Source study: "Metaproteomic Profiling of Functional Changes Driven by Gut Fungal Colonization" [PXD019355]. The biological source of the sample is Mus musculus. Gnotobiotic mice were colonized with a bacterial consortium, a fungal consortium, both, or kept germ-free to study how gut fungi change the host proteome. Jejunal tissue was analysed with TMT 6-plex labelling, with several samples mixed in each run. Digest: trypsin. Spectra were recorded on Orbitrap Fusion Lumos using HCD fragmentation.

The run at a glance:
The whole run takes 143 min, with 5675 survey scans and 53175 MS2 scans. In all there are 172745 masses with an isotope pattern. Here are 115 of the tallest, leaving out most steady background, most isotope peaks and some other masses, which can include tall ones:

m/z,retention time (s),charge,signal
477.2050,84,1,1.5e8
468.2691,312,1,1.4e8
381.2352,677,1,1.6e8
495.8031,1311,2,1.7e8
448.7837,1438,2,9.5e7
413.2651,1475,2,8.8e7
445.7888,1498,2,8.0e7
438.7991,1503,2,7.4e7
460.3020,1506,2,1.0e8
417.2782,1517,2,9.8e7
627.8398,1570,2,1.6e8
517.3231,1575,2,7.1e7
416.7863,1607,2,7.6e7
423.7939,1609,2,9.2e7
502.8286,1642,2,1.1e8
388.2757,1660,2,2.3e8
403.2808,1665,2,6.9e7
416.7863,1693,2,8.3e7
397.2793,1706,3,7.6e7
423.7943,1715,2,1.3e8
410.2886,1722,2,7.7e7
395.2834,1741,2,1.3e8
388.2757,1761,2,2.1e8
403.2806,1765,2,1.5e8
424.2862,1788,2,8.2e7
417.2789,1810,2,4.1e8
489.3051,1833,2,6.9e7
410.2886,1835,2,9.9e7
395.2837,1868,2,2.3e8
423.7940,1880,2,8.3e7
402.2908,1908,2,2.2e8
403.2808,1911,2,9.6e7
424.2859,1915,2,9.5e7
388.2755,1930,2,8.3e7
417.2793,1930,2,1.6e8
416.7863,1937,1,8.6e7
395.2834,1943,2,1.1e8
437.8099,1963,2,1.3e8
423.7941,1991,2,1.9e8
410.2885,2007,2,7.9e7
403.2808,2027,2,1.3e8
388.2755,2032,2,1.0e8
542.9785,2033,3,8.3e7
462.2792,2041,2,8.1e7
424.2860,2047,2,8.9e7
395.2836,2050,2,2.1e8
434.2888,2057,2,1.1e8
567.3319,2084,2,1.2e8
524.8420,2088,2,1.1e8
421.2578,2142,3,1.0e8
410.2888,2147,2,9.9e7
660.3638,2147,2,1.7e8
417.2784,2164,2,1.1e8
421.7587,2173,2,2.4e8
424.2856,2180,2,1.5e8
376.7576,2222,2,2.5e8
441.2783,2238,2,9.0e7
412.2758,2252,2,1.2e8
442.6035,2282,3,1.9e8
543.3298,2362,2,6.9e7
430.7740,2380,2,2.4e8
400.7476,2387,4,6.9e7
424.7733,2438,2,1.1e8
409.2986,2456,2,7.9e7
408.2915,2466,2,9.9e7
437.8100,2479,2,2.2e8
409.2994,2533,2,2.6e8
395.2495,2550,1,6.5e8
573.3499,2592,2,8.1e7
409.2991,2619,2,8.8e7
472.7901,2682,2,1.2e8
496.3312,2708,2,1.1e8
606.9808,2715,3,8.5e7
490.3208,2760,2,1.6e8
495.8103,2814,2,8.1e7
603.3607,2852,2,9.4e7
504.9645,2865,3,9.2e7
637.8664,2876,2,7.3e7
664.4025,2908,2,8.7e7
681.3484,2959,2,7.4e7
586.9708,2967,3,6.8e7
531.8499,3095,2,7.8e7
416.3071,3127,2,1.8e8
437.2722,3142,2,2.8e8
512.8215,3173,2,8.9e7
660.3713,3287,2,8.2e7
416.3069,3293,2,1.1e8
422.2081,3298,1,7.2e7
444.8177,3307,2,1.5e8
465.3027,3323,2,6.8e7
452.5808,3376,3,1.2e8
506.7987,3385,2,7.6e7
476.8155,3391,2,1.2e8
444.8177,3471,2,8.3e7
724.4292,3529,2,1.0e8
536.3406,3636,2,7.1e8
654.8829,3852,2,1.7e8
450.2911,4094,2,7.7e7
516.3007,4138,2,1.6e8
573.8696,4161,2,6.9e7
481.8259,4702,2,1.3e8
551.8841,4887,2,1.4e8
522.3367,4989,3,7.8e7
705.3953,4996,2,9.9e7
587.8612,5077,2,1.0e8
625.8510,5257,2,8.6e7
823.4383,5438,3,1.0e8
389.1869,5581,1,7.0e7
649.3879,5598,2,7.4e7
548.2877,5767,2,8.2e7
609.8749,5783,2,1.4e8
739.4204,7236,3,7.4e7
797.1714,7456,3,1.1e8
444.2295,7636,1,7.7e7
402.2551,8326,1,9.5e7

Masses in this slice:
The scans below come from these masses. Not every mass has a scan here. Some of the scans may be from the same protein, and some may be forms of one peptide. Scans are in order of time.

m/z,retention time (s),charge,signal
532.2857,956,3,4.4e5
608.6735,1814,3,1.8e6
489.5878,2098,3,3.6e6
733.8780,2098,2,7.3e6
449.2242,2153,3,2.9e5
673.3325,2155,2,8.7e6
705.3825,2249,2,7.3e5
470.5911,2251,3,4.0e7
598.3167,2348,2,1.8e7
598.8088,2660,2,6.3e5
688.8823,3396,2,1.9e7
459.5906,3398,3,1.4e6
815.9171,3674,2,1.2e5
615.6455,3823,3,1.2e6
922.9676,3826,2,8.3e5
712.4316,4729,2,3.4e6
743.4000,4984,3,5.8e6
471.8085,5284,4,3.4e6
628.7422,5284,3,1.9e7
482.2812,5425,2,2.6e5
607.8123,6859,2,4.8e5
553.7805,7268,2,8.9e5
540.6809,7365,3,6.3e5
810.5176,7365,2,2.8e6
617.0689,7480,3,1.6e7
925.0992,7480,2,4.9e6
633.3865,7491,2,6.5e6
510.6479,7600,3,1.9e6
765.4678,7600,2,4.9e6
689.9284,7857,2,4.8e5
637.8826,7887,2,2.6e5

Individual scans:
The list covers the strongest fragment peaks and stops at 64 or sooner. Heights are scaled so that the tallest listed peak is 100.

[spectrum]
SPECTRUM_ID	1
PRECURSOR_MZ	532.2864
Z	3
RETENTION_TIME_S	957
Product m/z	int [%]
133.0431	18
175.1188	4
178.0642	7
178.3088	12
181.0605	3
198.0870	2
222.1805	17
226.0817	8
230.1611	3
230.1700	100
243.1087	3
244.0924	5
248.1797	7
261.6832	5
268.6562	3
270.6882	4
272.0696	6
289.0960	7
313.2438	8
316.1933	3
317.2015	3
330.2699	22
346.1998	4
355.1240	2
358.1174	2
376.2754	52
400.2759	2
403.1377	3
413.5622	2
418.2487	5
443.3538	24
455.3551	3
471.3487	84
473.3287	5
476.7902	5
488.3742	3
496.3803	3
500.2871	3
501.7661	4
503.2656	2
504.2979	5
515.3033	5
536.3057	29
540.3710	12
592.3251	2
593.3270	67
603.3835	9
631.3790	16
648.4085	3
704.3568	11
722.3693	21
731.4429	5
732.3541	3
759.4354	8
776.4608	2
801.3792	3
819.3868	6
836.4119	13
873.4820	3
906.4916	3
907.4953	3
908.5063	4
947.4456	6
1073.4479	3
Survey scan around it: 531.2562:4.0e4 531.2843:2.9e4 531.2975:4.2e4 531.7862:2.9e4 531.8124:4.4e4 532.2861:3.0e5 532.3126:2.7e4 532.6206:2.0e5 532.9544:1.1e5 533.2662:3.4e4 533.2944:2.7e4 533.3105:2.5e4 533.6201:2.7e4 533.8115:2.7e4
Fragment annotation: Imm-C(cam) = 133.0431; internal NE-H2O = 226.0817; tag ion = 230.1700; internal QN = 243.1087; internal NE = 244.0924; y2^2+ = 268.6562; internal C[Carbamidomethyl]Q = 289.0960; b3^2+ = 316.1933; a1 = 330.2699; y1 = 376.2754; internal C[Carbamidomethyl]QN = 403.1377; a2 = 443.3538; b2 = 471.3487; b6^2+ = 501.7661; y2 = 536.3057; y3 = 593.3270; a3 = 603.3835; b3 = 631.3790; y4-H2O = 704.3568; y4 = 722.3693; a4 = 731.4429; b4 = 759.4354; y5-NH3 = 819.3868; y5 = 836.4119; b5 = 873.4820; y6-NH3 = 947.4456
Likeliest peptide: K[TMT6plex]LC[Carbamidomethyl]QNEGC[Carbamidomethyl]K[TMT6plex], probability 90%
Source protein: Microsomal triglyceride transfer protein large subunit (Mttp, O08601)

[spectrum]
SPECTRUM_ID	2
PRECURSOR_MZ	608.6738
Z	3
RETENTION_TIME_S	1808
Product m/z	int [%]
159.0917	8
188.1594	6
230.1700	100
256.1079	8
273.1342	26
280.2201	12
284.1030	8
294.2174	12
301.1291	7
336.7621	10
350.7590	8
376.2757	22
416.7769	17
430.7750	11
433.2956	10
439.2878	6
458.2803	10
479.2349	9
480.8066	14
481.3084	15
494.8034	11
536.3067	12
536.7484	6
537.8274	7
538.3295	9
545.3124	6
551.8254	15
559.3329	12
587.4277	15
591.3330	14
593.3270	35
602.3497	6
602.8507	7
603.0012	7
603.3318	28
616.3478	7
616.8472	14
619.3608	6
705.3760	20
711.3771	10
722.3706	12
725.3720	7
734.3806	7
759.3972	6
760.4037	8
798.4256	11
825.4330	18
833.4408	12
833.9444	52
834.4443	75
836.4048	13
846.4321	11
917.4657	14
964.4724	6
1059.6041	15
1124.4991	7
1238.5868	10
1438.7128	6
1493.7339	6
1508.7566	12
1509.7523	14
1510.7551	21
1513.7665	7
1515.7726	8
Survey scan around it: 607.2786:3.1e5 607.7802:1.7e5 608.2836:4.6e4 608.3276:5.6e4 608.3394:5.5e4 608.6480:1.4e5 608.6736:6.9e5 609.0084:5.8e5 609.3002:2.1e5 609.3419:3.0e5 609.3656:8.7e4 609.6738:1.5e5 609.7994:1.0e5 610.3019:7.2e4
Against scan 1, this peptide measures about 229.16 Da heavier. The peaks in common include that scan's y1, y2, y3, y4 and y5. Shifted by that mass, divided by the ion's charge: that scan's b3^2+ to 430.7750, b6^2+ to 616.3478.
Fragment annotation: tag ion = 230.1700; b1^2+ = 294.2174; b2^2+ = 350.7590; y1 = 376.2757; b3^2+ = 430.7750; b4^2+ = 494.8034; y2 = 536.3067; b5^2+ = 551.8254; b1 = 587.4277; y3 = 593.3270; precursor-NH3^3+ = 603.0012; b6^2+ = 616.3478; y4 = 722.3706; y5 = 836.4048; y6 = 964.4724; y7 = 1124.4991
Likeliest peptide: [TMT6plex]-K[TMT6plex]LC[Carbamidomethyl]QNEGC[Carbamidomethyl]K[TMT6plex], probability 99%
Source protein: Microsomal triglyceride transfer protein large subunit (Mttp, O08601)

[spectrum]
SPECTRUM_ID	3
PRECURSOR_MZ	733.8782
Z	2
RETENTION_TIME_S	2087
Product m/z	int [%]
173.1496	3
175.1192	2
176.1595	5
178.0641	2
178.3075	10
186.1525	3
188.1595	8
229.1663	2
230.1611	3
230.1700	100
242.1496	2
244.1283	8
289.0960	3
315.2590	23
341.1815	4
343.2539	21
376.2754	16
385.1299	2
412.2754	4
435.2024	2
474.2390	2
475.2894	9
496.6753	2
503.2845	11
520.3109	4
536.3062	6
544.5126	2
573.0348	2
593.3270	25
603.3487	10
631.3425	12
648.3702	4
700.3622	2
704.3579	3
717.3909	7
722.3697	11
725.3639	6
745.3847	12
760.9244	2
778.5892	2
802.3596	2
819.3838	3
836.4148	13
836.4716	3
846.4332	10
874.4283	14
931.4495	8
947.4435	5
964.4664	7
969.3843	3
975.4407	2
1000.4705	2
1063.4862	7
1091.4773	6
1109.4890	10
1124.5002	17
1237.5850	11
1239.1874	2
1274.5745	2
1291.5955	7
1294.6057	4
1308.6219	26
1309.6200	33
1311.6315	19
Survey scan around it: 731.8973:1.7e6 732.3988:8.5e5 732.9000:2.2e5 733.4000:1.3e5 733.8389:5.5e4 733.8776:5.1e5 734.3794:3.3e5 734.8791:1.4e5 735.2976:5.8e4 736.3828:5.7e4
Against scan 1, the neutral mass is about 128.10 Da lighter. Recurring here: that scan's y1, y2, y3, y4 and y5. Moved by the same mass: that scan's b2 to 343.2539 (b1 here), b3 to 503.2845 (b2 here), b4 to 631.3425 (b3 here), b5 to 745.3847 (b4 here).
Fragment annotation: tag ion = 230.1700; internal C[Carbamidomethyl]Q = 289.0960; a1 = 315.2590; b1 = 343.2539; y1 = 376.2754; a2 = 475.2894; b2 = 503.2845; y2 = 536.3062; y3 = 593.3270; a3 = 603.3487; b3 = 631.3425; y4-H2O = 704.3579; a4 = 717.3909; y4 = 722.3697; precursor-NH3^2+ = 725.3639; b4 = 745.3847; y5-NH3 = 819.3838; y5 = 836.4148; a5 = 846.4332; b5 = 874.4283; b6 = 931.4495; y6-NH3 = 947.4435; y6 = 964.4664; a7 = 1063.4862; b7 = 1091.4773; y7 = 1124.5002
Likeliest peptide: [TMT6plex]-LC[Carbamidomethyl]QNEGC[Carbamidomethyl]K[TMT6plex], probability 99%
Source protein: Microsomal triglyceride transfer protein large subunit (Mttp, O08601)

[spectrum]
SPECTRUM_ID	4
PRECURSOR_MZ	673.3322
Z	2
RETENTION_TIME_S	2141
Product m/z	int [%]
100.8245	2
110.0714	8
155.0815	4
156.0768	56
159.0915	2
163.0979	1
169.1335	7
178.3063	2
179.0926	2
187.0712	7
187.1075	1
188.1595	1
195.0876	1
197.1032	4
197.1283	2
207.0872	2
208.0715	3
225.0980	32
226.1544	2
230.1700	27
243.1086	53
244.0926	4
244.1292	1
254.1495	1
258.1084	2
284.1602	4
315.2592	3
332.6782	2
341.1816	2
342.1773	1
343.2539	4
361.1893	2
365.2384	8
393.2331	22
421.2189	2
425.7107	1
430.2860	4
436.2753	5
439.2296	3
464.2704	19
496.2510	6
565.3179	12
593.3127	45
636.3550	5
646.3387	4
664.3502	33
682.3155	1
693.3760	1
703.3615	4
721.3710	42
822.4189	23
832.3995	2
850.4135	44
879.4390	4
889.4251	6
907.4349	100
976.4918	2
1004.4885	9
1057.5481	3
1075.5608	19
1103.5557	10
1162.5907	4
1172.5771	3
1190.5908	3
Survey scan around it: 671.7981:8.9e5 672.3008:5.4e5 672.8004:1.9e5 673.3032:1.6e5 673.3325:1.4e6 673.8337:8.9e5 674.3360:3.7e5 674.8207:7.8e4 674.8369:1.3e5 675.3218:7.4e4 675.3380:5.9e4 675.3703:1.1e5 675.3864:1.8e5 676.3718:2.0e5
Fragment annotation: Imm-H = 110.0714; internal GP = 155.0815; y1 = 156.0768; internal PV-CO = 169.1335; internal GE = 187.0712; internal VS = 187.1075; internal PV = 197.1283; y2-H2O = 225.0980; tag ion = 230.1700; y2 = 243.1086; internal GEG = 244.0926; internal GPV = 254.1495; internal EAG = 258.1084; internal PVS = 284.1602; internal GPVS = 341.1816; y3 = 342.1773; a1 = 365.2384; b1 = 393.2331; y4-H2O = 421.2189; a2 = 436.2753; y4 = 439.2296; b2 = 464.2704; y5 = 496.2510; a3 = 565.3179; b3 = 593.3127; a4 = 636.3550; b4-H2O = 646.3387; b4 = 664.3502; y7 = 682.3155; a5 = 693.3760; b5-H2O = 703.3615; b5 = 721.3710; a6 = 822.4189; b6-H2O = 832.3995; b6 = 850.4135; a7 = 879.4390; b7-H2O = 889.4251; b7 = 907.4349; a8 = 976.4918; b8 = 1004.4885; a9 = 1075.5608; b9 = 1103.5557; a10 = 1162.5907; b10-H2O = 1172.5771; b10 = 1190.5908
Likeliest peptide: [TMT6plex]-YAEAGEGPVSH, probability 99%
Source protein: Microsomal triglyceride transfer protein large subunit (Mttp, O08601)

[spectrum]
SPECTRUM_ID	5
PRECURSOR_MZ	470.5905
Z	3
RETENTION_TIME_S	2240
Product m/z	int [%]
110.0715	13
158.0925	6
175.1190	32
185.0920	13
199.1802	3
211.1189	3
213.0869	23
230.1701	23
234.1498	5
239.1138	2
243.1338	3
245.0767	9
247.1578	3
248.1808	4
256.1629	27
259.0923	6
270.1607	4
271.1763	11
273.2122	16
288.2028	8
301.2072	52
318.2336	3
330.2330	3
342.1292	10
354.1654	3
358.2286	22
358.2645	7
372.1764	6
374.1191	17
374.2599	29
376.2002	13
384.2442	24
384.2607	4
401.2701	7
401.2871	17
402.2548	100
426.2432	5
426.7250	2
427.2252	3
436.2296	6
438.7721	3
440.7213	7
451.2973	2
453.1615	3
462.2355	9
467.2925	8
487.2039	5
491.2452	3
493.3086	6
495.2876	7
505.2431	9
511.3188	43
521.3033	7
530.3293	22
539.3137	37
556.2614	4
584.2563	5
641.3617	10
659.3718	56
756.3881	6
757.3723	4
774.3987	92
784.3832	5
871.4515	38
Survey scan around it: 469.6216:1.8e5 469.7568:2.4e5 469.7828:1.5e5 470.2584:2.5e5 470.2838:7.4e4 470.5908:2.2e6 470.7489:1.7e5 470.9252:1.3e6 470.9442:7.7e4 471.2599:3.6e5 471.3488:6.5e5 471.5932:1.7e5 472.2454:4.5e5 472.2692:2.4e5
Fragment annotation: Imm-H = 110.0715; y1-NH3 = 158.0925; y1 = 175.1190; internal PD-CO = 185.0920; internal TH-CO = 211.1189; internal PD = 213.0869; tag ion = 230.1701; internal TH = 239.1138; internal EL = 243.1338; internal DE = 245.0767; internal EE = 259.0923; b3^2+ = 270.1607; y2-NH3 = 271.1763; a1 = 273.2122; y2 = 288.2028; b1 = 301.2072; internal PDE = 342.1292; internal EEL-H2O = 354.1654; internal EEL = 372.1764; internal DEE = 374.1191; a2 = 374.2599; b5^2+ = 376.2002; b2-H2O = 384.2442; y3-NH3 = 384.2607; y3 = 401.2871; b2 = 402.2548; y7-H2O^2+ = 427.2252; y7^2+ = 436.2296; b6^2+ = 440.7213; internal DEEL = 487.2039; b7^2+ = 505.2431; a3 = 511.3188; b3-H2O = 521.3033; y4 = 530.3293; b3 = 539.3137; internal PDEEL = 584.2563; y5-H2O = 641.3617; y5 = 659.3718; y6-H2O = 756.3881; y6-NH3 = 757.3723; y6 = 774.3987; y7 = 871.4515
Likeliest peptide: [TMT6plex]-ATHPDEELLR, probability 99%
Source protein: Microsomal triglyceride transfer protein large subunit (Mttp, O08601)

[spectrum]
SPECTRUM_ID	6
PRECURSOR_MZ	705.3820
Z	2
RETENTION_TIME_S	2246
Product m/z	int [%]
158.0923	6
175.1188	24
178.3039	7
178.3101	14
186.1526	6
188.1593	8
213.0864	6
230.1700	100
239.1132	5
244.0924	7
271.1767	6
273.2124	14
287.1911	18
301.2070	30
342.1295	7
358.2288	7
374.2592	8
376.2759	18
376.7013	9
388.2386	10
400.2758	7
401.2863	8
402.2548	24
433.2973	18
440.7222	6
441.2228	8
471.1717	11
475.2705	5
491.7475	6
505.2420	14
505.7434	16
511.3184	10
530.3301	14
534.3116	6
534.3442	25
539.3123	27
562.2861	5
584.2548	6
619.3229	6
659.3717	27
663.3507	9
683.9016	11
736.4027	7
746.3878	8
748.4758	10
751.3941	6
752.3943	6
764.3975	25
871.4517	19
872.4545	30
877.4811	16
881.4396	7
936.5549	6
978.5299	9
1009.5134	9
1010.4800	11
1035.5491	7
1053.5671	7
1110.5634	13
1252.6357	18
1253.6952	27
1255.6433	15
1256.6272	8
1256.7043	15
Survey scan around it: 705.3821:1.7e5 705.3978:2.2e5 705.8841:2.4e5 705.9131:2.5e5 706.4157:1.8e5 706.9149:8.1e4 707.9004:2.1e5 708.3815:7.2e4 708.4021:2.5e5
The same neutral mass as scan 5, in a different charge state and at about the same time. Shared peaks include scan 5's b3, b6^2+, b7^2+, y1, y3, y4, y5 and y7.
Fragment annotation: y1-NH3 = 158.0923; y1 = 175.1188; tag ion = 230.1700; y2-NH3 = 271.1767; a1 = 273.2124; b1 = 301.2070; internal PDE = 342.1295; a2 = 374.2592; y3 = 401.2863; b2 = 402.2548; b6^2+ = 440.7222; internal PDEE = 471.1717; b7^2+ = 505.2420; b7^2+ M+1 = 505.7434; a3 = 511.3184; y4 = 530.3301; b3 = 539.3123; internal PDEEL = 584.2548; y5 = 659.3717; b5 = 751.3941; y7 = 871.4517
Likeliest peptide: [TMT6plex]-ATHPDEELLR, probability 99%
Source protein: Microsomal triglyceride transfer protein large subunit (Mttp, O08601)

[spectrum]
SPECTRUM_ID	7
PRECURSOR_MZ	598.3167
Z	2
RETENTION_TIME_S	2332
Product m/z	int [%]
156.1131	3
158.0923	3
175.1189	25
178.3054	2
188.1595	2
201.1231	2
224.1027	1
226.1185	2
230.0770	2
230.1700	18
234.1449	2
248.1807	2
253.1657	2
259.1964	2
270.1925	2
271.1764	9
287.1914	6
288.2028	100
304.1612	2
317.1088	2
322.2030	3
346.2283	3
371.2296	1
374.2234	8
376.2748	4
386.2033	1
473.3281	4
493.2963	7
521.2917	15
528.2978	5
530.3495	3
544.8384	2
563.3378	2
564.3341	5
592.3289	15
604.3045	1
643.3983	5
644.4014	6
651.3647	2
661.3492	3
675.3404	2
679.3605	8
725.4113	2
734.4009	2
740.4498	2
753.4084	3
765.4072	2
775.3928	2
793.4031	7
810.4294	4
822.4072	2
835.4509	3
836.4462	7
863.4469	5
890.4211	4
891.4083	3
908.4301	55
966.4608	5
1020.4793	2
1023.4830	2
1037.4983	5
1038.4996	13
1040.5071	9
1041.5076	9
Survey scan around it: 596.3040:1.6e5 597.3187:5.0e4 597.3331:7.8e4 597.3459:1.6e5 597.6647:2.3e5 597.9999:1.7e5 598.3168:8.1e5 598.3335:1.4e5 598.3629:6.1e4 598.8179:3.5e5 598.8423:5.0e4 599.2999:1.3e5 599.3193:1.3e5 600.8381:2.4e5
Fragment annotation: y1-NH3 = 158.0923; y1 = 175.1189; internal ND = 230.0770; tag ion = 230.1700; a1 = 259.1964; y2-H2O = 270.1925; y2-NH3 = 271.1764; b1 = 287.1914; y2 = 288.2028; internal SND = 317.1088; a2 = 346.2283; b2 = 374.2234; y3-NH3 = 386.2033; a3 = 493.2963; b3 = 521.2917; a4 = 564.3341; b4 = 592.3289; y5 = 604.3045; a5 = 651.3647; b5-H2O = 661.3492; y6 = 675.3404; b5 = 679.3605; a6 = 765.4072; b6-H2O = 775.3928; b6 = 793.4031; y7 = 822.4072; b7-H2O = 890.4211; b7-NH3 = 891.4083; b7 = 908.4301
Likeliest peptide: [TMT6plex]-GSFASNDIR, probability 99%
Source protein: Microsomal triglyceride transfer protein large subunit (Mttp, O08601)

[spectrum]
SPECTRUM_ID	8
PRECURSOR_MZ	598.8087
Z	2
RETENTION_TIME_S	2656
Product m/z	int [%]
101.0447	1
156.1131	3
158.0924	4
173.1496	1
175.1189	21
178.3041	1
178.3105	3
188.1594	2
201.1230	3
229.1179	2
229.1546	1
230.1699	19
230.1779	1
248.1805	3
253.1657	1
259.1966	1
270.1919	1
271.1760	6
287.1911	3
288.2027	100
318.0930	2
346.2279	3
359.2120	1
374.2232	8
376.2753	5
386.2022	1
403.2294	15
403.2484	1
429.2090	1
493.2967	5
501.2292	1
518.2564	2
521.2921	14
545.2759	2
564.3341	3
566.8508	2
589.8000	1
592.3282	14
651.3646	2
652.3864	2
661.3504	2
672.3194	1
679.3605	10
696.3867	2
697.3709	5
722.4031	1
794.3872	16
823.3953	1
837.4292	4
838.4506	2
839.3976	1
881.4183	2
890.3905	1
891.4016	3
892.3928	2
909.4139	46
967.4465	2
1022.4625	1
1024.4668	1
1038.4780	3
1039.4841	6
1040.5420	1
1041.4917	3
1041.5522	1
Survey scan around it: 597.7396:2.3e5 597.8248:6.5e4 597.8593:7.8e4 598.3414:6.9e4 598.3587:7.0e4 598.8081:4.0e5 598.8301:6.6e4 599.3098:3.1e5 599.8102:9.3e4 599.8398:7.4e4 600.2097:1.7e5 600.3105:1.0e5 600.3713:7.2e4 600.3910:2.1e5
Against scan 7, the neutral mass is about 0.98 Da heavier. Shared peaks include scan 7's b1, b2, b3, b4, b5, y1 and y2. Moved by the same mass: that scan's b6 to 794.3872, b7 to 909.4139, y7 to 823.3953.
Fragment annotation: y1-NH3 = 158.0924; y1 = 175.1189; internal DI-CO = 201.1230; internal DI = 229.1179; tag ion = 230.1699; a1 = 259.1966; y2-H2O = 270.1919; y2-NH3 = 271.1760; b1 = 287.1911; y2 = 288.2027; internal SN[Deamidated]D = 318.0930; a2 = 346.2279; b2 = 374.2232; y3-NH3 = 386.2022; y3 = 403.2294; a3 = 493.2967; y4-NH3 = 501.2292; y4 = 518.2564; b3 = 521.2921; a4 = 564.3341; precursor-H2O^2+ = 589.8000; b4 = 592.3282; a5 = 651.3646; b5-H2O = 661.3504; b5 = 679.3605; b6 = 794.3872; y7 = 823.3953; a7 = 881.4183; b7-H2O = 891.4016; b7-NH3 = 892.3928; b7 = 909.4139
Likeliest peptide: [TMT6plex]-GSFASN[Deamidated]DIR, probability 99%
Source protein: Microsomal triglyceride transfer protein large subunit (Mttp, O08601)

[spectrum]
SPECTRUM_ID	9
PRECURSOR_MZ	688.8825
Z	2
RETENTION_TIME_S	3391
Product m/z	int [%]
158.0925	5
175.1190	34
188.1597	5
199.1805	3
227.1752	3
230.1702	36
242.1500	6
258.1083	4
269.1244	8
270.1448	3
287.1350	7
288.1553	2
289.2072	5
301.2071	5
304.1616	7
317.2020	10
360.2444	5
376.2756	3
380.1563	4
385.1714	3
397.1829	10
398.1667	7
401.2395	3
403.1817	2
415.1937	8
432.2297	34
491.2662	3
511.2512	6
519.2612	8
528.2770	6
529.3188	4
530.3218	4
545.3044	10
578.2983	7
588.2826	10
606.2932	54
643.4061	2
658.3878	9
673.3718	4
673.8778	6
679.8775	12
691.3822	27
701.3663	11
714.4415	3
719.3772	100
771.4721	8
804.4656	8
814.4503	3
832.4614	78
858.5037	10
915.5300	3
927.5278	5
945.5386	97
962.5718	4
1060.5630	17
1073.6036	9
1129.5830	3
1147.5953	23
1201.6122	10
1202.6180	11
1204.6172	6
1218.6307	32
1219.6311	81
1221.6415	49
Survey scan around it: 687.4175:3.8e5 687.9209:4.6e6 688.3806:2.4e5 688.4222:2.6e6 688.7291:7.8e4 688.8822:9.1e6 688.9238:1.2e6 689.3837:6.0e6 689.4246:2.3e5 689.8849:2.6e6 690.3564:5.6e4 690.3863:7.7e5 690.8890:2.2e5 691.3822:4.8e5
Fragment annotation: y1-NH3 = 158.0925; y1 = 175.1190; internal II-CO = 199.1805; internal II = 227.1752; tag ion = 230.1702; internal LQ = 242.1500; internal QE = 258.1083; internal SSI-H2O = 270.1448; y2-NH3 = 287.1350; internal SSI = 288.1553; a1 = 289.2072; y2 = 304.1616; b1 = 317.2020; internal SSII = 401.2395; internal DSSI = 403.1817; y3-NH3 = 415.1937; b2 = 432.2297; a3 = 491.2662; b3 = 519.2612; y4-NH3 = 528.2770; y4 = 545.3044; a4 = 578.2983; b4-H2O = 588.2826; b4 = 606.2932; y5 = 658.3878; precursor-H2O^2+ = 679.8775; a5 = 691.3822; b5-H2O = 701.3663; b5 = 719.3772; y6 = 771.4721; a6 = 804.4656; b6-H2O = 814.4503; b6 = 832.4614; y7 = 858.5037; b7-H2O = 927.5278; b7 = 945.5386; y9 = 1060.5630; b8 = 1073.6036
Likeliest peptide: [TMT6plex]-SDSSIILQER, probability 99%
Source protein: Microsomal triglyceride transfer protein large subunit (Mttp, O08601)

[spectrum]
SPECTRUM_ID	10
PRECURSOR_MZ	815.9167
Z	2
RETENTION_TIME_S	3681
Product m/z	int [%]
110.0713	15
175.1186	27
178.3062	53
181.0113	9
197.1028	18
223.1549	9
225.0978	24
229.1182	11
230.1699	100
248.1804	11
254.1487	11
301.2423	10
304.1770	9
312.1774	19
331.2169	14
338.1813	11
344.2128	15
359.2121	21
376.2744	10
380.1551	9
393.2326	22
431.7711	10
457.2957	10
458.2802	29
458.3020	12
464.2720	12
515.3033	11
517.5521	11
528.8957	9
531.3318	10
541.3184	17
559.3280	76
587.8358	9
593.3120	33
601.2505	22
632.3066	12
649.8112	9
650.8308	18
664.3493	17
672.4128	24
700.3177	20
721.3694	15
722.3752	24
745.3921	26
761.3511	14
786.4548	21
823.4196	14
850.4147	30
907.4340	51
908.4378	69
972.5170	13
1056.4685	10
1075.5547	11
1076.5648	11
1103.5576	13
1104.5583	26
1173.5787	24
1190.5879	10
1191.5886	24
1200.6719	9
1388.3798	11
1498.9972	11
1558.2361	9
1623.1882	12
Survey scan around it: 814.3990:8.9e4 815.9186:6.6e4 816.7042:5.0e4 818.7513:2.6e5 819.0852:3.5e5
Compared with scan 4, the neutral mass is about 285.17 Da heavier. Shared peaks include scan 4's b2, b3, b4, b5, b6, b7, b9 and b10.
Fragment annotation: Imm-H = 110.0713; tag ion = 230.1699; b1 = 393.2326; b2 = 464.2720; b3 = 593.3120; b4 = 664.3493; b5 = 721.3694; b6 = 850.4147; b7 = 907.4340; a9 = 1075.5547; a9 M+1 = 1076.5648; b9 = 1103.5576; b10 = 1190.5879
Likeliest peptide: [TMT6plex]-YAEAGEGPVSHLAT, probability 99%
Source protein: Microsomal triglyceride transfer protein large subunit (Mttp, O08601)

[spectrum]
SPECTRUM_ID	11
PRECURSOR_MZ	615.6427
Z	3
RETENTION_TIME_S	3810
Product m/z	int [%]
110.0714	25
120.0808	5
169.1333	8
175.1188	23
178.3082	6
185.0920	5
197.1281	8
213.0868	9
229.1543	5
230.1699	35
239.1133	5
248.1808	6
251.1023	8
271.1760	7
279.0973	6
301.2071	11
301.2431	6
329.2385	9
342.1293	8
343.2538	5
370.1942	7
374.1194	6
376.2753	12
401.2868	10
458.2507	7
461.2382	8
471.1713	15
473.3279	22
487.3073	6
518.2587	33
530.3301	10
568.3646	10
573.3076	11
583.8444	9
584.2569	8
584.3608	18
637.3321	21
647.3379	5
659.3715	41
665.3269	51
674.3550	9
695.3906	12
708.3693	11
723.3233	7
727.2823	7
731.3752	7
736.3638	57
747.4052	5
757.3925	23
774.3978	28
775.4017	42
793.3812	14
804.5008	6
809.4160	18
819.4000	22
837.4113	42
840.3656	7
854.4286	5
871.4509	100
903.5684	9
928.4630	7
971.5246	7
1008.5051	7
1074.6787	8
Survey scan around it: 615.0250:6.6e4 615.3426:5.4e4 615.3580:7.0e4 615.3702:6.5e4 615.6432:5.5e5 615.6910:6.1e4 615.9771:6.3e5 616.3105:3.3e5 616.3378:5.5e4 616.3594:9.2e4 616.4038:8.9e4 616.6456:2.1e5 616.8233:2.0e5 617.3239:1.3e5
Compared with scan 5, the neutral mass is about 435.16 Da heavier. The peaks in common include scan 5's b1, y1, y3, y4, y5, y6 and y7. Shifted by that mass: scan 5's b2 to 837.4113 (b6 here).
Fragment annotation: Imm-H = 110.0714; Imm-F = 120.0808; y1 = 175.1188; internal PD-CO = 185.0920; internal PD = 213.0868; tag ion = 230.1699; internal TH = 239.1133; y2-NH3 = 271.1760; b1 = 301.2071; internal PDE = 342.1293; internal DEE = 374.1194; y3 = 401.2868; b2 = 461.2382; internal PDEE = 471.1713; b3 = 518.2587; y4 = 530.3301; internal PDEEL = 584.2569; a4 = 637.3321; y5 = 659.3715; b4 = 665.3269; a5 = 708.3693; b5 = 736.3638; y6 = 774.3978; a6 = 809.4160; b6-H2O = 819.4000; b6 = 837.4113; y7-NH3 = 854.4286; y7 = 871.4509; y8 = 1008.5051
Likeliest peptide: [TMT6plex]-AC[Carbamidomethyl]GFATHPDEELLR, probability 99%
Source protein: Microsomal triglyceride transfer protein large subunit (Mttp, O08601)

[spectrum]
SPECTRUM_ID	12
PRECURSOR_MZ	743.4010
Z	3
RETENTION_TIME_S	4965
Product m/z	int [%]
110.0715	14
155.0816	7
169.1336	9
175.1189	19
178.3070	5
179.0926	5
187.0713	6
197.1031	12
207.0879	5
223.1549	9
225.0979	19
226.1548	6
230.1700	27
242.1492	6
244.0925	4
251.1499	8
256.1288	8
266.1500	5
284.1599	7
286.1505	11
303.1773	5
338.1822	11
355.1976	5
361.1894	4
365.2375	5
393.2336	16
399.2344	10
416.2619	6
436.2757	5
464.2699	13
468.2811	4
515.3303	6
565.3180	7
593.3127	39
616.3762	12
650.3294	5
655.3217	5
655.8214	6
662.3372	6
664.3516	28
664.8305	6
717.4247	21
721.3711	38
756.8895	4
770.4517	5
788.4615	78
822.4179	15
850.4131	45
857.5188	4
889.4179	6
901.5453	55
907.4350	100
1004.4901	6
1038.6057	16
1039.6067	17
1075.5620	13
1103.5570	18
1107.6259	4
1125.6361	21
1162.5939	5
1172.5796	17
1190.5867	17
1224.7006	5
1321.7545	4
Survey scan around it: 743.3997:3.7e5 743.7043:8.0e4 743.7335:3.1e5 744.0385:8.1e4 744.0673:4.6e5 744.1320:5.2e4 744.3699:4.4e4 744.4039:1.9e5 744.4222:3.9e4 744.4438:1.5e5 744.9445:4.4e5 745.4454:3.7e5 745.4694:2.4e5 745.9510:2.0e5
Against scan 10, the neutral mass is about 597.36 Da heavier. The peaks in common include scan 10's b2, b3, b4, b5, b6, b7, b9 and b10.
Fragment annotation: Imm-H = 110.0715; internal GP = 155.0816; y1 = 175.1189; internal GE = 187.0713; internal SH-CO = 197.1031; internal SH-H2O = 207.0879; internal HL-CO = 223.1549; internal SH = 225.0979; tag ion = 230.1700; internal LQ = 242.1492; internal GEG = 244.0925; internal HL = 251.1499; internal PVS-H2O = 266.1500; internal PVS = 284.1599; y2-NH3 = 286.1505; y2 = 303.1773; internal SHL = 338.1822; a1 = 365.2375; b1 = 393.2336; y3-NH3 = 399.2344; y3 = 416.2619; a2 = 436.2757; b2 = 464.2699; y4 = 515.3303; a3 = 565.3180; b3 = 593.3127; y5 = 616.3762; b11-H2O^2+ = 655.3217; b11-H2O^2+ M+1 = 655.8214; b4 = 664.3516; y6 = 717.4247; b5 = 721.3711; y7-H2O = 770.4517; y7 = 788.4615; a6 = 822.4179; b6 = 850.4131; b7-H2O = 889.4179; y8 = 901.5453; b7 = 907.4350; b8 = 1004.4901; y9 = 1038.6057; y9 M+1 = 1039.6067; a9 = 1075.5620; b9 = 1103.5570; y10-H2O = 1107.6259; y10 = 1125.6361; a10 = 1162.5939; b10-H2O = 1172.5796; b10 = 1190.5867; y11 = 1224.7006; y12 = 1321.7545
Likeliest peptide: [TMT6plex]-YAEAGEGPVSHLATTVLQR, probability 99%
Source protein: Microsomal triglyceride transfer protein large subunit (Mttp, O08601)

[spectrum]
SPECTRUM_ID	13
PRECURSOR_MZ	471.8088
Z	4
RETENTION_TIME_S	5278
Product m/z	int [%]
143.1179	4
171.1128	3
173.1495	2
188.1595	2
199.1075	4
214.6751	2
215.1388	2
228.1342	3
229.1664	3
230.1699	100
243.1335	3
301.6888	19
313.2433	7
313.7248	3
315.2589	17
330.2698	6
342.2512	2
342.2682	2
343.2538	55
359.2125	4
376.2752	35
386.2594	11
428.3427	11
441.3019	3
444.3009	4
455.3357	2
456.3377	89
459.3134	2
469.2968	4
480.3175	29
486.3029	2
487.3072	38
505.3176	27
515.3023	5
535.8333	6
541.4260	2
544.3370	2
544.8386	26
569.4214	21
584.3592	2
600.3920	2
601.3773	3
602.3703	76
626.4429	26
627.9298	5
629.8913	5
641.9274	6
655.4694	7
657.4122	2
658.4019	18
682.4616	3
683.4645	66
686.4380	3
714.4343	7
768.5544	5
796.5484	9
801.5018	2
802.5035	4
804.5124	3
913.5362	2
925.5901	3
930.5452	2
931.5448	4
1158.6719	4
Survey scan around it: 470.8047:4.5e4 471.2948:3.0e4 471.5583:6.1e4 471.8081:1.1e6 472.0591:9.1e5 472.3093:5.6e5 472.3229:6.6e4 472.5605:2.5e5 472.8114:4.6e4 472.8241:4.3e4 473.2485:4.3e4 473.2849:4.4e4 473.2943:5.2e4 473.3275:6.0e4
Fragment annotation: internal LG-CO = 143.1179; internal LG = 171.1128; internal LE-CO = 215.1388; internal LGG = 228.1342; tag ion = 230.1699; internal LE = 243.1335; y3^2+ = 301.6888; a1 = 315.2589; b1 = 343.2538; y1 = 376.2752; a2 = 428.3427; b2 = 456.3377; y4^2+ = 480.3175; y2-H2O = 487.3072; y2 = 505.3176; y5-H2O^2+ = 535.8333; a3 = 541.4260; y5^2+ = 544.8386; b3 = 569.4214; y3-H2O = 584.3592; internal LEK[TMT6plex] = 600.3920; y6^2+ = 601.3773; y3 = 602.3703; b4 = 626.4429; y7^2+ = 629.8913; b8^2+ = 641.9274; a5 = 655.4694; internal GLEK[TMT6plex] = 657.4122; y8^2+ = 658.4019; b5 = 683.4645; a6 = 768.5544; b6 = 796.5484; b7 = 925.5901
Likeliest peptide: [TMT6plex]-LILGGLEK[TMT6plex]PEK[TMT6plex], probability 99%
Source protein: Microsomal triglyceride transfer protein large subunit (Mttp, O08601)

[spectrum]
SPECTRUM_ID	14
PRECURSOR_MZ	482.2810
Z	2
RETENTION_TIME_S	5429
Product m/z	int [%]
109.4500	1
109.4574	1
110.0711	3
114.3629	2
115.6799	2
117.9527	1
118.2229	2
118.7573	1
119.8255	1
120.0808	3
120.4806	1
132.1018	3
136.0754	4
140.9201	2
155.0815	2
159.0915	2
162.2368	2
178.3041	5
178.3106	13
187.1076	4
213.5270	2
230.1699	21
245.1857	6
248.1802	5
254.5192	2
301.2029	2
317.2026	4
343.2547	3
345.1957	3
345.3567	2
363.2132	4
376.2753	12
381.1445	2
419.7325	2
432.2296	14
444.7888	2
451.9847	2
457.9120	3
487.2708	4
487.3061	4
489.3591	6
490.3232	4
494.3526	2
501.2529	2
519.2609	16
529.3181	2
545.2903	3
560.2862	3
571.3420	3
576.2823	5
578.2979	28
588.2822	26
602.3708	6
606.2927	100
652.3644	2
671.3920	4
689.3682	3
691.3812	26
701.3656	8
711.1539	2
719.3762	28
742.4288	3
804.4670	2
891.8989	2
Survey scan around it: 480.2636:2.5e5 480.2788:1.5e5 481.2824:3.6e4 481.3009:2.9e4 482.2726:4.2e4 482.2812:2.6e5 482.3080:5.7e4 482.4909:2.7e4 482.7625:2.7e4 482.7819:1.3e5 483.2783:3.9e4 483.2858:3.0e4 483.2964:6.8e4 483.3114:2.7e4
Against scan 9, this peptide measures about 413.20 Da lighter. Recurring here: scan 9's b1, b2, b3, b4 and b5. Shifted by that mass: that scan's y4 to 132.1018 (y1 here), y5 to 245.1857 (y2 here).
Fragment annotation: y1 = 132.1018; tag ion = 230.1699; y2 = 245.1857; b1 = 317.2026; b2 = 432.2296; b3-H2O = 501.2529; b3 = 519.2609; a4 = 578.2979; b4-H2O = 588.2822; b4 = 606.2927; a5 = 691.3812; b5-H2O = 701.3656; b5 = 719.3762
Likeliest peptide: [TMT6plex]-SDSSIIL, probability 98%
Source protein: Microsomal triglyceride transfer protein large subunit (Mttp, O08601) (or a close relative)

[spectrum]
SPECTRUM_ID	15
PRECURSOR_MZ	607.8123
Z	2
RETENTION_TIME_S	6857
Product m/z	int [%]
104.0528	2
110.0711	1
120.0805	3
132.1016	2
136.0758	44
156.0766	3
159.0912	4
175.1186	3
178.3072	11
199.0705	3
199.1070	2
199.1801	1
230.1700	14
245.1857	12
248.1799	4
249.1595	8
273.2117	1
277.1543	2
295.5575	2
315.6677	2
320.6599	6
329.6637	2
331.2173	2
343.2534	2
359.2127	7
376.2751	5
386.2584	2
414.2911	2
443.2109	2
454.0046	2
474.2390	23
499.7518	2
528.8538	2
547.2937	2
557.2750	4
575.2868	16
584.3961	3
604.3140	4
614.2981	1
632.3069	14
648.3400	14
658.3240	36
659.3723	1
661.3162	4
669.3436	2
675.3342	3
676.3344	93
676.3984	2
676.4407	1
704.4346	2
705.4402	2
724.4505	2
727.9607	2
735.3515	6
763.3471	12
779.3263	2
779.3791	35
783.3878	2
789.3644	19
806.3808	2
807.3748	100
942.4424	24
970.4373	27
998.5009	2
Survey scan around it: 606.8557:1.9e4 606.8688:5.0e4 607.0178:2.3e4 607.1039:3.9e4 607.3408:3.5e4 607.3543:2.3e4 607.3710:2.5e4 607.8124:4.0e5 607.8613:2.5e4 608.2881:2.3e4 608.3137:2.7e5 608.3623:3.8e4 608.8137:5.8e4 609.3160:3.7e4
Fragment annotation: Imm-M = 104.0528; y1 = 132.1016; Imm-Y = 136.0758; tag ion = 230.1700; y2 = 245.1857; internal YL-CO = 249.1595; internal YL = 277.1543; a1 = 331.2173; b1 = 359.2127; b2 = 474.2390; a3 = 547.2937; b3-H2O = 557.2750; b3 = 575.2868; a4 = 648.3400; b4-H2O = 658.3240; b4 = 676.3344; a5 = 779.3791; b5-H2O = 789.3644; b5 = 807.3748; a6 = 942.4424; b6 = 970.4373
Likeliest peptide: [TMT6plex]-EDTTMYLL, probability 99%
Source protein: Microsomal triglyceride transfer protein large subunit (Mttp, O08601)

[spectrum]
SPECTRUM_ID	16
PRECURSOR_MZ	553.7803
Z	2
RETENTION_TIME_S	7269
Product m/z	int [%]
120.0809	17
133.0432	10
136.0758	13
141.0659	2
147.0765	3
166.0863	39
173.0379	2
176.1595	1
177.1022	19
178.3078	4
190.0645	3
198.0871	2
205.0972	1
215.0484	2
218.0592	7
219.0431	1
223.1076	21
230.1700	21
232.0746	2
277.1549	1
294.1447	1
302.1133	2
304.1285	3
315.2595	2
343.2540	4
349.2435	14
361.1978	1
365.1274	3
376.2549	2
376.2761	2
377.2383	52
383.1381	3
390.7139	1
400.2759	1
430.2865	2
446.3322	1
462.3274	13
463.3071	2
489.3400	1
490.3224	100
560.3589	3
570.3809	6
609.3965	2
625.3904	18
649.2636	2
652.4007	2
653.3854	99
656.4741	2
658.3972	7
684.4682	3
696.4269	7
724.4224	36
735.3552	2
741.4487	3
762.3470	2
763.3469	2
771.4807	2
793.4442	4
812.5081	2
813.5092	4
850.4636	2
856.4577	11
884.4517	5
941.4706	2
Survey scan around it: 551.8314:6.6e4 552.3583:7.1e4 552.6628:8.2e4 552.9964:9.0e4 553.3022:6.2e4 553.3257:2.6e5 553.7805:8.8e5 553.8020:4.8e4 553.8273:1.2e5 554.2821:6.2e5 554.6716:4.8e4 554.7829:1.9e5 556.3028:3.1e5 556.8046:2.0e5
Fragment annotation: Imm-F = 120.0809; Imm-C(cam) = 133.0432; Imm-Y = 136.0758; y1 = 166.0863; internal C[Carbamidomethyl]G-CO = 190.0645; y2-H2O = 205.0972; internal C[Carbamidomethyl]G = 218.0592; y2 = 223.1076; tag ion = 230.1700; internal AC[Carbamidomethyl] = 232.0746; internal LY = 277.1549; a1 = 349.2435; y3-H2O = 365.1274; b1 = 377.2383; y3 = 383.1381; a2 = 462.3274; b2 = 490.3224; a3 = 625.3904; b3 = 653.3854; a4 = 696.4269; b4 = 724.4224; a5 = 856.4577; b5 = 884.4517; b6 = 941.4706
Likeliest peptide: [TMT6plex]-FLYAC[Carbamidomethyl]GF, probability 98%
Source protein: Microsomal triglyceride transfer protein large subunit (Mttp, O08601)

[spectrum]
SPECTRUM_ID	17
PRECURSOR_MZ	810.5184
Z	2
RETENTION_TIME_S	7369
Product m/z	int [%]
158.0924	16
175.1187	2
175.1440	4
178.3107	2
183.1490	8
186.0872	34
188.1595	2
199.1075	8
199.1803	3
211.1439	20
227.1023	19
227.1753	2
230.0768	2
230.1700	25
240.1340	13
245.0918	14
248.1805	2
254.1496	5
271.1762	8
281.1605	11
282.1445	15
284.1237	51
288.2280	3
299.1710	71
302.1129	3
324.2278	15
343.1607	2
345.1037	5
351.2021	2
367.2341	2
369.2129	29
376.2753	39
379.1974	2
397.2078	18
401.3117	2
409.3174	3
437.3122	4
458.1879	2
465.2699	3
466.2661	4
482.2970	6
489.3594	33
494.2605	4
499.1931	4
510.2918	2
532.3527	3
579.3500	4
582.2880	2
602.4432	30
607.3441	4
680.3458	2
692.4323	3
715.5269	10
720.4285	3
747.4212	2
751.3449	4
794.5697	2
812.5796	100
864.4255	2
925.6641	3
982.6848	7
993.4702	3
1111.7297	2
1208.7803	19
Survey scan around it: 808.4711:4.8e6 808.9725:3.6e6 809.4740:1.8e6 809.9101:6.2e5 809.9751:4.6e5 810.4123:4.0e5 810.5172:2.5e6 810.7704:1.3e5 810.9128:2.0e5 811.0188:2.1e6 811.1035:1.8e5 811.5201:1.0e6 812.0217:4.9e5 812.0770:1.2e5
Fragment annotation: a2 = 158.0924; internal LP-CO = 183.1490; b2 = 186.0872; internal PE-CO = 199.1075; internal LL-CO = 199.1803; internal LP = 211.1439; internal PE = 227.1023; internal LL = 227.1753; tag ion = 230.1700; a3 = 271.1762; b3-H2O = 281.1605; b3-NH3 = 282.1445; internal PEG = 284.1237; b3 = 299.1710; internal LLP = 324.2278; y1 = 376.2753; internal LPEG = 397.2078; internal IPLL = 437.3122; y2 = 489.3594; internal PEGIP = 494.2605; y3 = 602.4432; internal PEGIPL = 607.3441; y4 = 715.5269; y5 = 812.5796; y6 = 925.6641; y7 = 982.6848; y8 = 1111.7297; y9 = 1208.7803
Likeliest peptide: NALLPEGIPLLLK[TMT6plex], probability 99%
Source protein: Microsomal triglyceride transfer protein large subunit (Mttp, O08601)

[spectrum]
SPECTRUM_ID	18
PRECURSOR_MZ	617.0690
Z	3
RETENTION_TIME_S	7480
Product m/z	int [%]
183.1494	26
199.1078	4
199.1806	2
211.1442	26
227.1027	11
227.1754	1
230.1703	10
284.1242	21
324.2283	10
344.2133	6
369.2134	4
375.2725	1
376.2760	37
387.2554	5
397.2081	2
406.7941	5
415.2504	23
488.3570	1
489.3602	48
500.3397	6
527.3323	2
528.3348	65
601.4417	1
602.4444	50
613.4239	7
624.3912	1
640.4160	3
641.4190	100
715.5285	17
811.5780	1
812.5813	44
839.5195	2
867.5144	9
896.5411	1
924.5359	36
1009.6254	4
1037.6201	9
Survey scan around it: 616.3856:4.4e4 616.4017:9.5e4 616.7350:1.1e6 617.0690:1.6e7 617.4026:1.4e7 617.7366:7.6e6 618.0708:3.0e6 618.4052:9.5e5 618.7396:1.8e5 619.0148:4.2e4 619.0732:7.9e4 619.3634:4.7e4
Relative to scan 17, this peptide measures about 229.16 Da heavier. Recurring here: that scan's y1, y2, y3, y4 and y5. Shifted by that mass: scan 17's b2 to 415.2504, b3 to 528.3348.
Fragment annotation: internal LP-CO = 183.1494; internal PE-CO = 199.1078; internal LL-CO = 199.1806; internal LP = 211.1442; internal PE = 227.1027; internal LL = 227.1754; tag ion = 230.1703; internal PEG = 284.1242; internal LLP = 324.2283; b1 = 344.2133; y1 = 376.2760; a2 = 387.2554; internal LPEG = 397.2081; y5^2+ = 406.7941; b2 = 415.2504; y2 = 489.3602; a3 = 500.3397; b3 = 528.3348; y3 = 602.4444; a4 = 613.4239; b4-NH3 = 624.3912; b4 = 641.4190; y4 = 715.5285; y5 = 812.5813; a6 = 839.5195; b6 = 867.5144; a7 = 896.5411; b7 = 924.5359; a8 = 1009.6254; b8 = 1037.6201
Likeliest peptide: [TMT6plex]-NALLPEGIPLLLK[TMT6plex], probability 99%
Source protein: Microsomal triglyceride transfer protein large subunit (Mttp, O08601)

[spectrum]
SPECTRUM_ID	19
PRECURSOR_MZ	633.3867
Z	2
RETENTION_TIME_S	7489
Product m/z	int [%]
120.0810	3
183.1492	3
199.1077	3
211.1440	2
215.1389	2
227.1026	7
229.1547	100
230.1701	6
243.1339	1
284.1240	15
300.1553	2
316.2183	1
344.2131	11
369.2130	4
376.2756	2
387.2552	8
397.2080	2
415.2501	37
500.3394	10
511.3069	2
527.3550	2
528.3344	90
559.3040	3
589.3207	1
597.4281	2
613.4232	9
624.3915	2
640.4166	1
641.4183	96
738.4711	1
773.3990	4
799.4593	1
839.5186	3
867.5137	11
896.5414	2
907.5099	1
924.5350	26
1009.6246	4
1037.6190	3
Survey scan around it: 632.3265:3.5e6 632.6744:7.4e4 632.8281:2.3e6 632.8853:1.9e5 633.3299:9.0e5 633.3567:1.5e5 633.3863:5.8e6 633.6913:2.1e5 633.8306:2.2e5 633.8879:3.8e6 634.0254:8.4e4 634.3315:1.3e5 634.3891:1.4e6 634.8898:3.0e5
Compared with scan 18, this peptide measures about 583.43 Da lighter. The peaks in common include scan 18's b1, b2, b3, b4, b6, b7 and b8. Shifted by that mass: scan 18's y5 to 229.1547 (y2 here).
Fragment annotation: internal PE-CO = 199.1077; y2-H2O = 211.1440; internal PE = 227.1026; y2 = 229.1547; tag ion = 230.1701; internal PEG = 284.1240; internal EGI = 300.1553; a1 = 316.2183; b1 = 344.2131; a2 = 387.2552; internal LPEG = 397.2080; b2 = 415.2501; a3 = 500.3394; b3-NH3 = 511.3069; b3 = 528.3344; a4 = 613.4232; b4 = 641.4183; b5 = 738.4711; a6 = 839.5186; b6 = 867.5137; a7 = 896.5414; b7-NH3 = 907.5099; b7 = 924.5350; a8 = 1009.6246; b8 = 1037.6190
Likeliest peptide: [TMT6plex]-NALLPEGIPL, probability 99%
Source protein: Microsomal triglyceride transfer protein large subunit (Mttp, O08601)

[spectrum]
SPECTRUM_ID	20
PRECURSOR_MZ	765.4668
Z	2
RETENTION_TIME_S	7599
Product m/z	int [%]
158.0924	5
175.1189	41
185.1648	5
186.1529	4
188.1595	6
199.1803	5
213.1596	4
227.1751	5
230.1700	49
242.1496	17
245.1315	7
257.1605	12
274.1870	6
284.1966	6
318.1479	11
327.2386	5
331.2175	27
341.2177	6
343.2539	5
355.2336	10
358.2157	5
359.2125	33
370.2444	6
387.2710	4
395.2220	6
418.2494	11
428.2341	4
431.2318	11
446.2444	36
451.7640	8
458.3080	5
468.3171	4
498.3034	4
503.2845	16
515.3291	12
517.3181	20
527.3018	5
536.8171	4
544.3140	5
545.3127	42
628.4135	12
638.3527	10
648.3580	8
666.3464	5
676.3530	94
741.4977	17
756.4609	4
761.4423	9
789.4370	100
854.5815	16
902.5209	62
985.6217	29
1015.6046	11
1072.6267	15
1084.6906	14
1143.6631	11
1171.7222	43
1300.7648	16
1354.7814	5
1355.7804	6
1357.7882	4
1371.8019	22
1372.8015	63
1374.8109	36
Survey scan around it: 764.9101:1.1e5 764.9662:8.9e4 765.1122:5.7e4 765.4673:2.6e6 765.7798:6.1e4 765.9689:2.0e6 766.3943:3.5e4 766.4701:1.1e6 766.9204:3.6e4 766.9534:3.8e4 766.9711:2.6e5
Fragment annotation: y1-NH3 = 158.0924; y1 = 175.1189; internal LV-CO = 185.1648; internal II-CO = 199.1803; internal LV = 213.1596; internal II = 227.1751; tag ion = 230.1700; internal IGA = 242.1496; internal MI = 245.1315; y2-NH3 = 257.1605; y2 = 274.1870; internal IIG = 284.1966; internal SVM = 318.1479; a1 = 331.2175; internal GALV = 341.2177; internal IIGA = 355.2336; internal MII = 358.2157; b1 = 359.2125; y3-NH3 = 370.2444; y3 = 387.2710; a2 = 418.2494; b2-H2O = 428.2341; internal SVMI = 431.2318; b2 = 446.2444; y4 = 458.3080; y5-NH3 = 498.3034; y5 = 515.3291; a3 = 517.3181; b3-H2O = 527.3018; b3 = 545.3127; y6 = 628.4135; a4 = 648.3580; b4 = 676.3530; y7 = 741.4977; precursor-H2O^2+ = 756.4609; a5 = 761.4423; b5 = 789.4370; y8 = 854.5815; b6 = 902.5209; y9 = 985.6217; b7 = 1015.6046; b8 = 1072.6267; y10 = 1084.6906; b9 = 1143.6631; y11 = 1171.7222
Likeliest peptide: [TMT6plex]-ESVMIIIGALVR, probability 99%
Source protein: Microsomal triglyceride transfer protein large subunit (Mttp, O08601)

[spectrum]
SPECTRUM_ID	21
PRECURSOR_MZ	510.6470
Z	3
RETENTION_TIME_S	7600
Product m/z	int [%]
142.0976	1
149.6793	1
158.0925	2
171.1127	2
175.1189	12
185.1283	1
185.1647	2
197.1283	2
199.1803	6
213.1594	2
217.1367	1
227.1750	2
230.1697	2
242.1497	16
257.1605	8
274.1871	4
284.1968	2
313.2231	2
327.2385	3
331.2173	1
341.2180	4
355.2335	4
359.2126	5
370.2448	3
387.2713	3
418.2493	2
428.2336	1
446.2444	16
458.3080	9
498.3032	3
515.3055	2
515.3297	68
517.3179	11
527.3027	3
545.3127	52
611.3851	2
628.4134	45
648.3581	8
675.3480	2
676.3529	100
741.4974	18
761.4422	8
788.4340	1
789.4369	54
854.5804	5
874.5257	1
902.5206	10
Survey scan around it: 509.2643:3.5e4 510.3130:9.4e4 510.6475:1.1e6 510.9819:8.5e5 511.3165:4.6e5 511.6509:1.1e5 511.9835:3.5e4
The same neutral mass as scan 20, at another charge and at about the same time. The peaks in common include that scan's y1, y2, y3, y4, y5, y6, y7 and y8.
Fragment annotation: y1-NH3 = 158.0925; internal IG = 171.1127; y1 = 175.1189; internal AL = 185.1283; internal LV-CO = 185.1647; internal II-CO = 199.1803; internal LV = 213.1594; internal II = 227.1750; tag ion = 230.1697; internal IGA = 242.1497; y2-NH3 = 257.1605; y2 = 274.1871; internal IIG = 284.1968; a1 = 331.2173; internal GALV = 341.2180; internal IIGA = 355.2335; b1 = 359.2126; y3-NH3 = 370.2448; y3 = 387.2713; a2 = 418.2493; b2-H2O = 428.2336; b2 = 446.2444; y4 = 458.3080; y5-NH3 = 498.3032; y5 = 515.3297; a3 = 517.3179; b3-H2O = 527.3027; b3 = 545.3127; y6-NH3 = 611.3851; y6 = 628.4134; a4 = 648.3581; b4 = 676.3529; y7 = 741.4974; a5 = 761.4422; b5 = 789.4369; y8 = 854.5804; a6 = 874.5257; b6 = 902.5206
Likeliest peptide: [TMT6plex]-ESVMIIIGALVR, probability 99%
Source protein: Microsomal triglyceride transfer protein large subunit (Mttp, O08601)

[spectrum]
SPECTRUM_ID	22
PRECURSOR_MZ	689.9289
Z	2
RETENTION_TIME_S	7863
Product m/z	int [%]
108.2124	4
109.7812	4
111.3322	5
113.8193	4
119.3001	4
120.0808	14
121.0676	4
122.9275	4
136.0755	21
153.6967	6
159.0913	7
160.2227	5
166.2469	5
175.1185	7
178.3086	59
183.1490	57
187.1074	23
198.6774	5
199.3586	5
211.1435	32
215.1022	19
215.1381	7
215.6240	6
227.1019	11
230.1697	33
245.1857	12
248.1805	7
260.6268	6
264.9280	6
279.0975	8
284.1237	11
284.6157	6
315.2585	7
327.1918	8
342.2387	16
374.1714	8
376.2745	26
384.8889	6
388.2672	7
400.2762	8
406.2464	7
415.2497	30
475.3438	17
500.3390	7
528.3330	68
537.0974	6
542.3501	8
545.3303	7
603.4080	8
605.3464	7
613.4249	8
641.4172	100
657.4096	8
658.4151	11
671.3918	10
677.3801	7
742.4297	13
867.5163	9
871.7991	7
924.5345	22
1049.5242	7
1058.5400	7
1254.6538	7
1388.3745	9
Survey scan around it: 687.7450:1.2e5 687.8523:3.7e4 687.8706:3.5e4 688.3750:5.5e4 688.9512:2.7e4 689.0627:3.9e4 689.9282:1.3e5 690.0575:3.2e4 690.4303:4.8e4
Compared with scan 19, the neutral mass is about 113.08 Da heavier. Recurring here: that scan's b2, b3, b4, b6 and b7. Moved by the same mass: scan 19's y2 to 342.2387 (y3 here).
Fragment annotation: tag ion = 230.1697; y2 = 245.1857; internal PEG = 284.1237; y3 = 342.2387; b2 = 415.2497; a3 = 500.3390; b3 = 528.3330; a4 = 613.4249; b4 = 641.4172; b6 = 867.5163; b7 = 924.5345
Likeliest peptide: [TMT6plex]-NALLPEGIPLL, probability 99%
Source protein: Microsomal triglyceride transfer protein large subunit (Mttp, O08601)

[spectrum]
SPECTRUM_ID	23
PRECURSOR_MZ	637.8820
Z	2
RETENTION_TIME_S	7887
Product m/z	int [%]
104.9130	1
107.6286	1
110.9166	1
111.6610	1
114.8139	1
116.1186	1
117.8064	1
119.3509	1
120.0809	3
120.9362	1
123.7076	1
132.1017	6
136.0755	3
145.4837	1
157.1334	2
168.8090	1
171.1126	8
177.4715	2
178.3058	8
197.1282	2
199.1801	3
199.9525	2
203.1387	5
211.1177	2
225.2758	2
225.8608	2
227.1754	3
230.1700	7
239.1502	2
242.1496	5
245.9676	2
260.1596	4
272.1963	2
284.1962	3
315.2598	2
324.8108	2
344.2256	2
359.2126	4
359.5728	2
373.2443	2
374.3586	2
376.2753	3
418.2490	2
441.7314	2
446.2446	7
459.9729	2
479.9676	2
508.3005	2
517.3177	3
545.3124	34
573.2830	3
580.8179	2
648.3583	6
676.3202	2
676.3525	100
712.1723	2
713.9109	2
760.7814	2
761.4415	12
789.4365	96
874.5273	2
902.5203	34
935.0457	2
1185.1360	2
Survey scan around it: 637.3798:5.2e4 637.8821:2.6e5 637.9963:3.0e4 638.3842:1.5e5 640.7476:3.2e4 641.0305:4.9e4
Against scan 20, the neutral mass is about 255.17 Da lighter. The peaks in common include scan 20's b1, b2, b3, b4, b5 and b6. Moved by the same mass: that scan's y3 to 132.1017 (y1 here), y4 to 203.1387 (y2 here), y5 to 260.1596 (y3 here), y6 to 373.2443 (y4 here).
Fragment annotation: y1 = 132.1017; internal IG = 171.1126; internal II-CO = 199.1801; y2 = 203.1387; internal II = 227.1754; tag ion = 230.1700; y3-H2O = 242.1496; y3 = 260.1596; internal IIG = 284.1962; b1 = 359.2126; y4 = 373.2443; a2 = 418.2490; b2 = 446.2446; a3 = 517.3177; b3 = 545.3124; a4 = 648.3583; b4 = 676.3525; a5 = 761.4415; b5 = 789.4365; a6 = 874.5273; b6 = 902.5203
Likeliest peptide: [TMT6plex]-ESVMIIIGAL, probability 99%
Source protein: Microsomal triglyceride transfer protein large subunit (Mttp, O08601)

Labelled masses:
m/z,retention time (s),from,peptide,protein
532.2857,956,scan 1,K[TMT6plex]LC[Carbamidomethyl]QNEGC[Carbamidomethyl]K[TMT6plex],Mttp
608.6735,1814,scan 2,[TMT6plex]-K[TMT6plex]LC[Carbamidomethyl]QNEGC[Carbamidomethyl]K[TMT6plex],Mttp
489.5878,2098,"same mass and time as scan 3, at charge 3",[TMT6plex]-LC[Carbamidomethyl]QNEGC[Carbamidomethyl]K[TMT6plex],Mttp
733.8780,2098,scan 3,[TMT6plex]-LC[Carbamidomethyl]QNEGC[Carbamidomethyl]K[TMT6plex],Mttp
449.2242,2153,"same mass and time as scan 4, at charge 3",[TMT6plex]-YAEAGEGPVSH,Mttp
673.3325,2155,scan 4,[TMT6plex]-YAEAGEGPVSH,Mttp
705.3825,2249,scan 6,[TMT6plex]-ATHPDEELLR,Mttp
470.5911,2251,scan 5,[TMT6plex]-ATHPDEELLR,Mttp
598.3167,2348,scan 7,[TMT6plex]-GSFASNDIR,Mttp
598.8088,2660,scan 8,[TMT6plex]-GSFASN[Deamidated]DIR,Mttp
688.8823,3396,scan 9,[TMT6plex]-SDSSIILQER,Mttp
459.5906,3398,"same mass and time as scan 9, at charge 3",[TMT6plex]-SDSSIILQER,Mttp
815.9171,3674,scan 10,[TMT6plex]-YAEAGEGPVSHLAT,Mttp
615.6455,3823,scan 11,[TMT6plex]-AC[Carbamidomethyl]GFATHPDEELLR,Mttp
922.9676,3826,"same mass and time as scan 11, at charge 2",[TMT6plex]-AC[Carbamidomethyl]GFATHPDEELLR,Mttp
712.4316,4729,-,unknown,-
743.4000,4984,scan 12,[TMT6plex]-YAEAGEGPVSHLATTVLQR,Mttp
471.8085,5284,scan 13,[TMT6plex]-LILGGLEK[TMT6plex]PEK[TMT6plex],Mttp
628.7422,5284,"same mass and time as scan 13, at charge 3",[TMT6plex]-LILGGLEK[TMT6plex]PEK[TMT6plex],Mttp
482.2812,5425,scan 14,[TMT6plex]-SDSSIIL,Mttp (or a close relative)
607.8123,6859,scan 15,[TMT6plex]-EDTTMYLL,Mttp
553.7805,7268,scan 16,[TMT6plex]-FLYAC[Carbamidomethyl]GF,Mttp
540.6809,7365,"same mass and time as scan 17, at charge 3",NALLPEGIPLLLK[TMT6plex],Mttp
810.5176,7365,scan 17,NALLPEGIPLLLK[TMT6plex],Mttp
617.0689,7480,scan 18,[TMT6plex]-NALLPEGIPLLLK[TMT6plex],Mttp
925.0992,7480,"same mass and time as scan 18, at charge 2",[TMT6plex]-NALLPEGIPLLLK[TMT6plex],Mttp
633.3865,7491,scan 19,[TMT6plex]-NALLPEGIPL,Mttp
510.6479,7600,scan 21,[TMT6plex]-ESVMIIIGALVR,Mttp
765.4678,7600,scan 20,[TMT6plex]-ESVMIIIGALVR,Mttp
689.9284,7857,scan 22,[TMT6plex]-NALLPEGIPLL,Mttp
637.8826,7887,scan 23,[TMT6plex]-ESVMIIIGAL,Mttp

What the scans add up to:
- Scans 1, 2, 3, 4, 5, 6, 7, 8, 9, 10, 11, 12, 13, 14, 15, 16, 17, 18, 19, 20, 21, 22 and 23: 18 peptides of Microsomal triglyceride transfer protein large subunit (Mttp, O08601). These scans cover residues 383-409, 417-446, 456-466, 468-475 and 479-510 of its 894 residues. 1 of the peptides could also come from a close relative.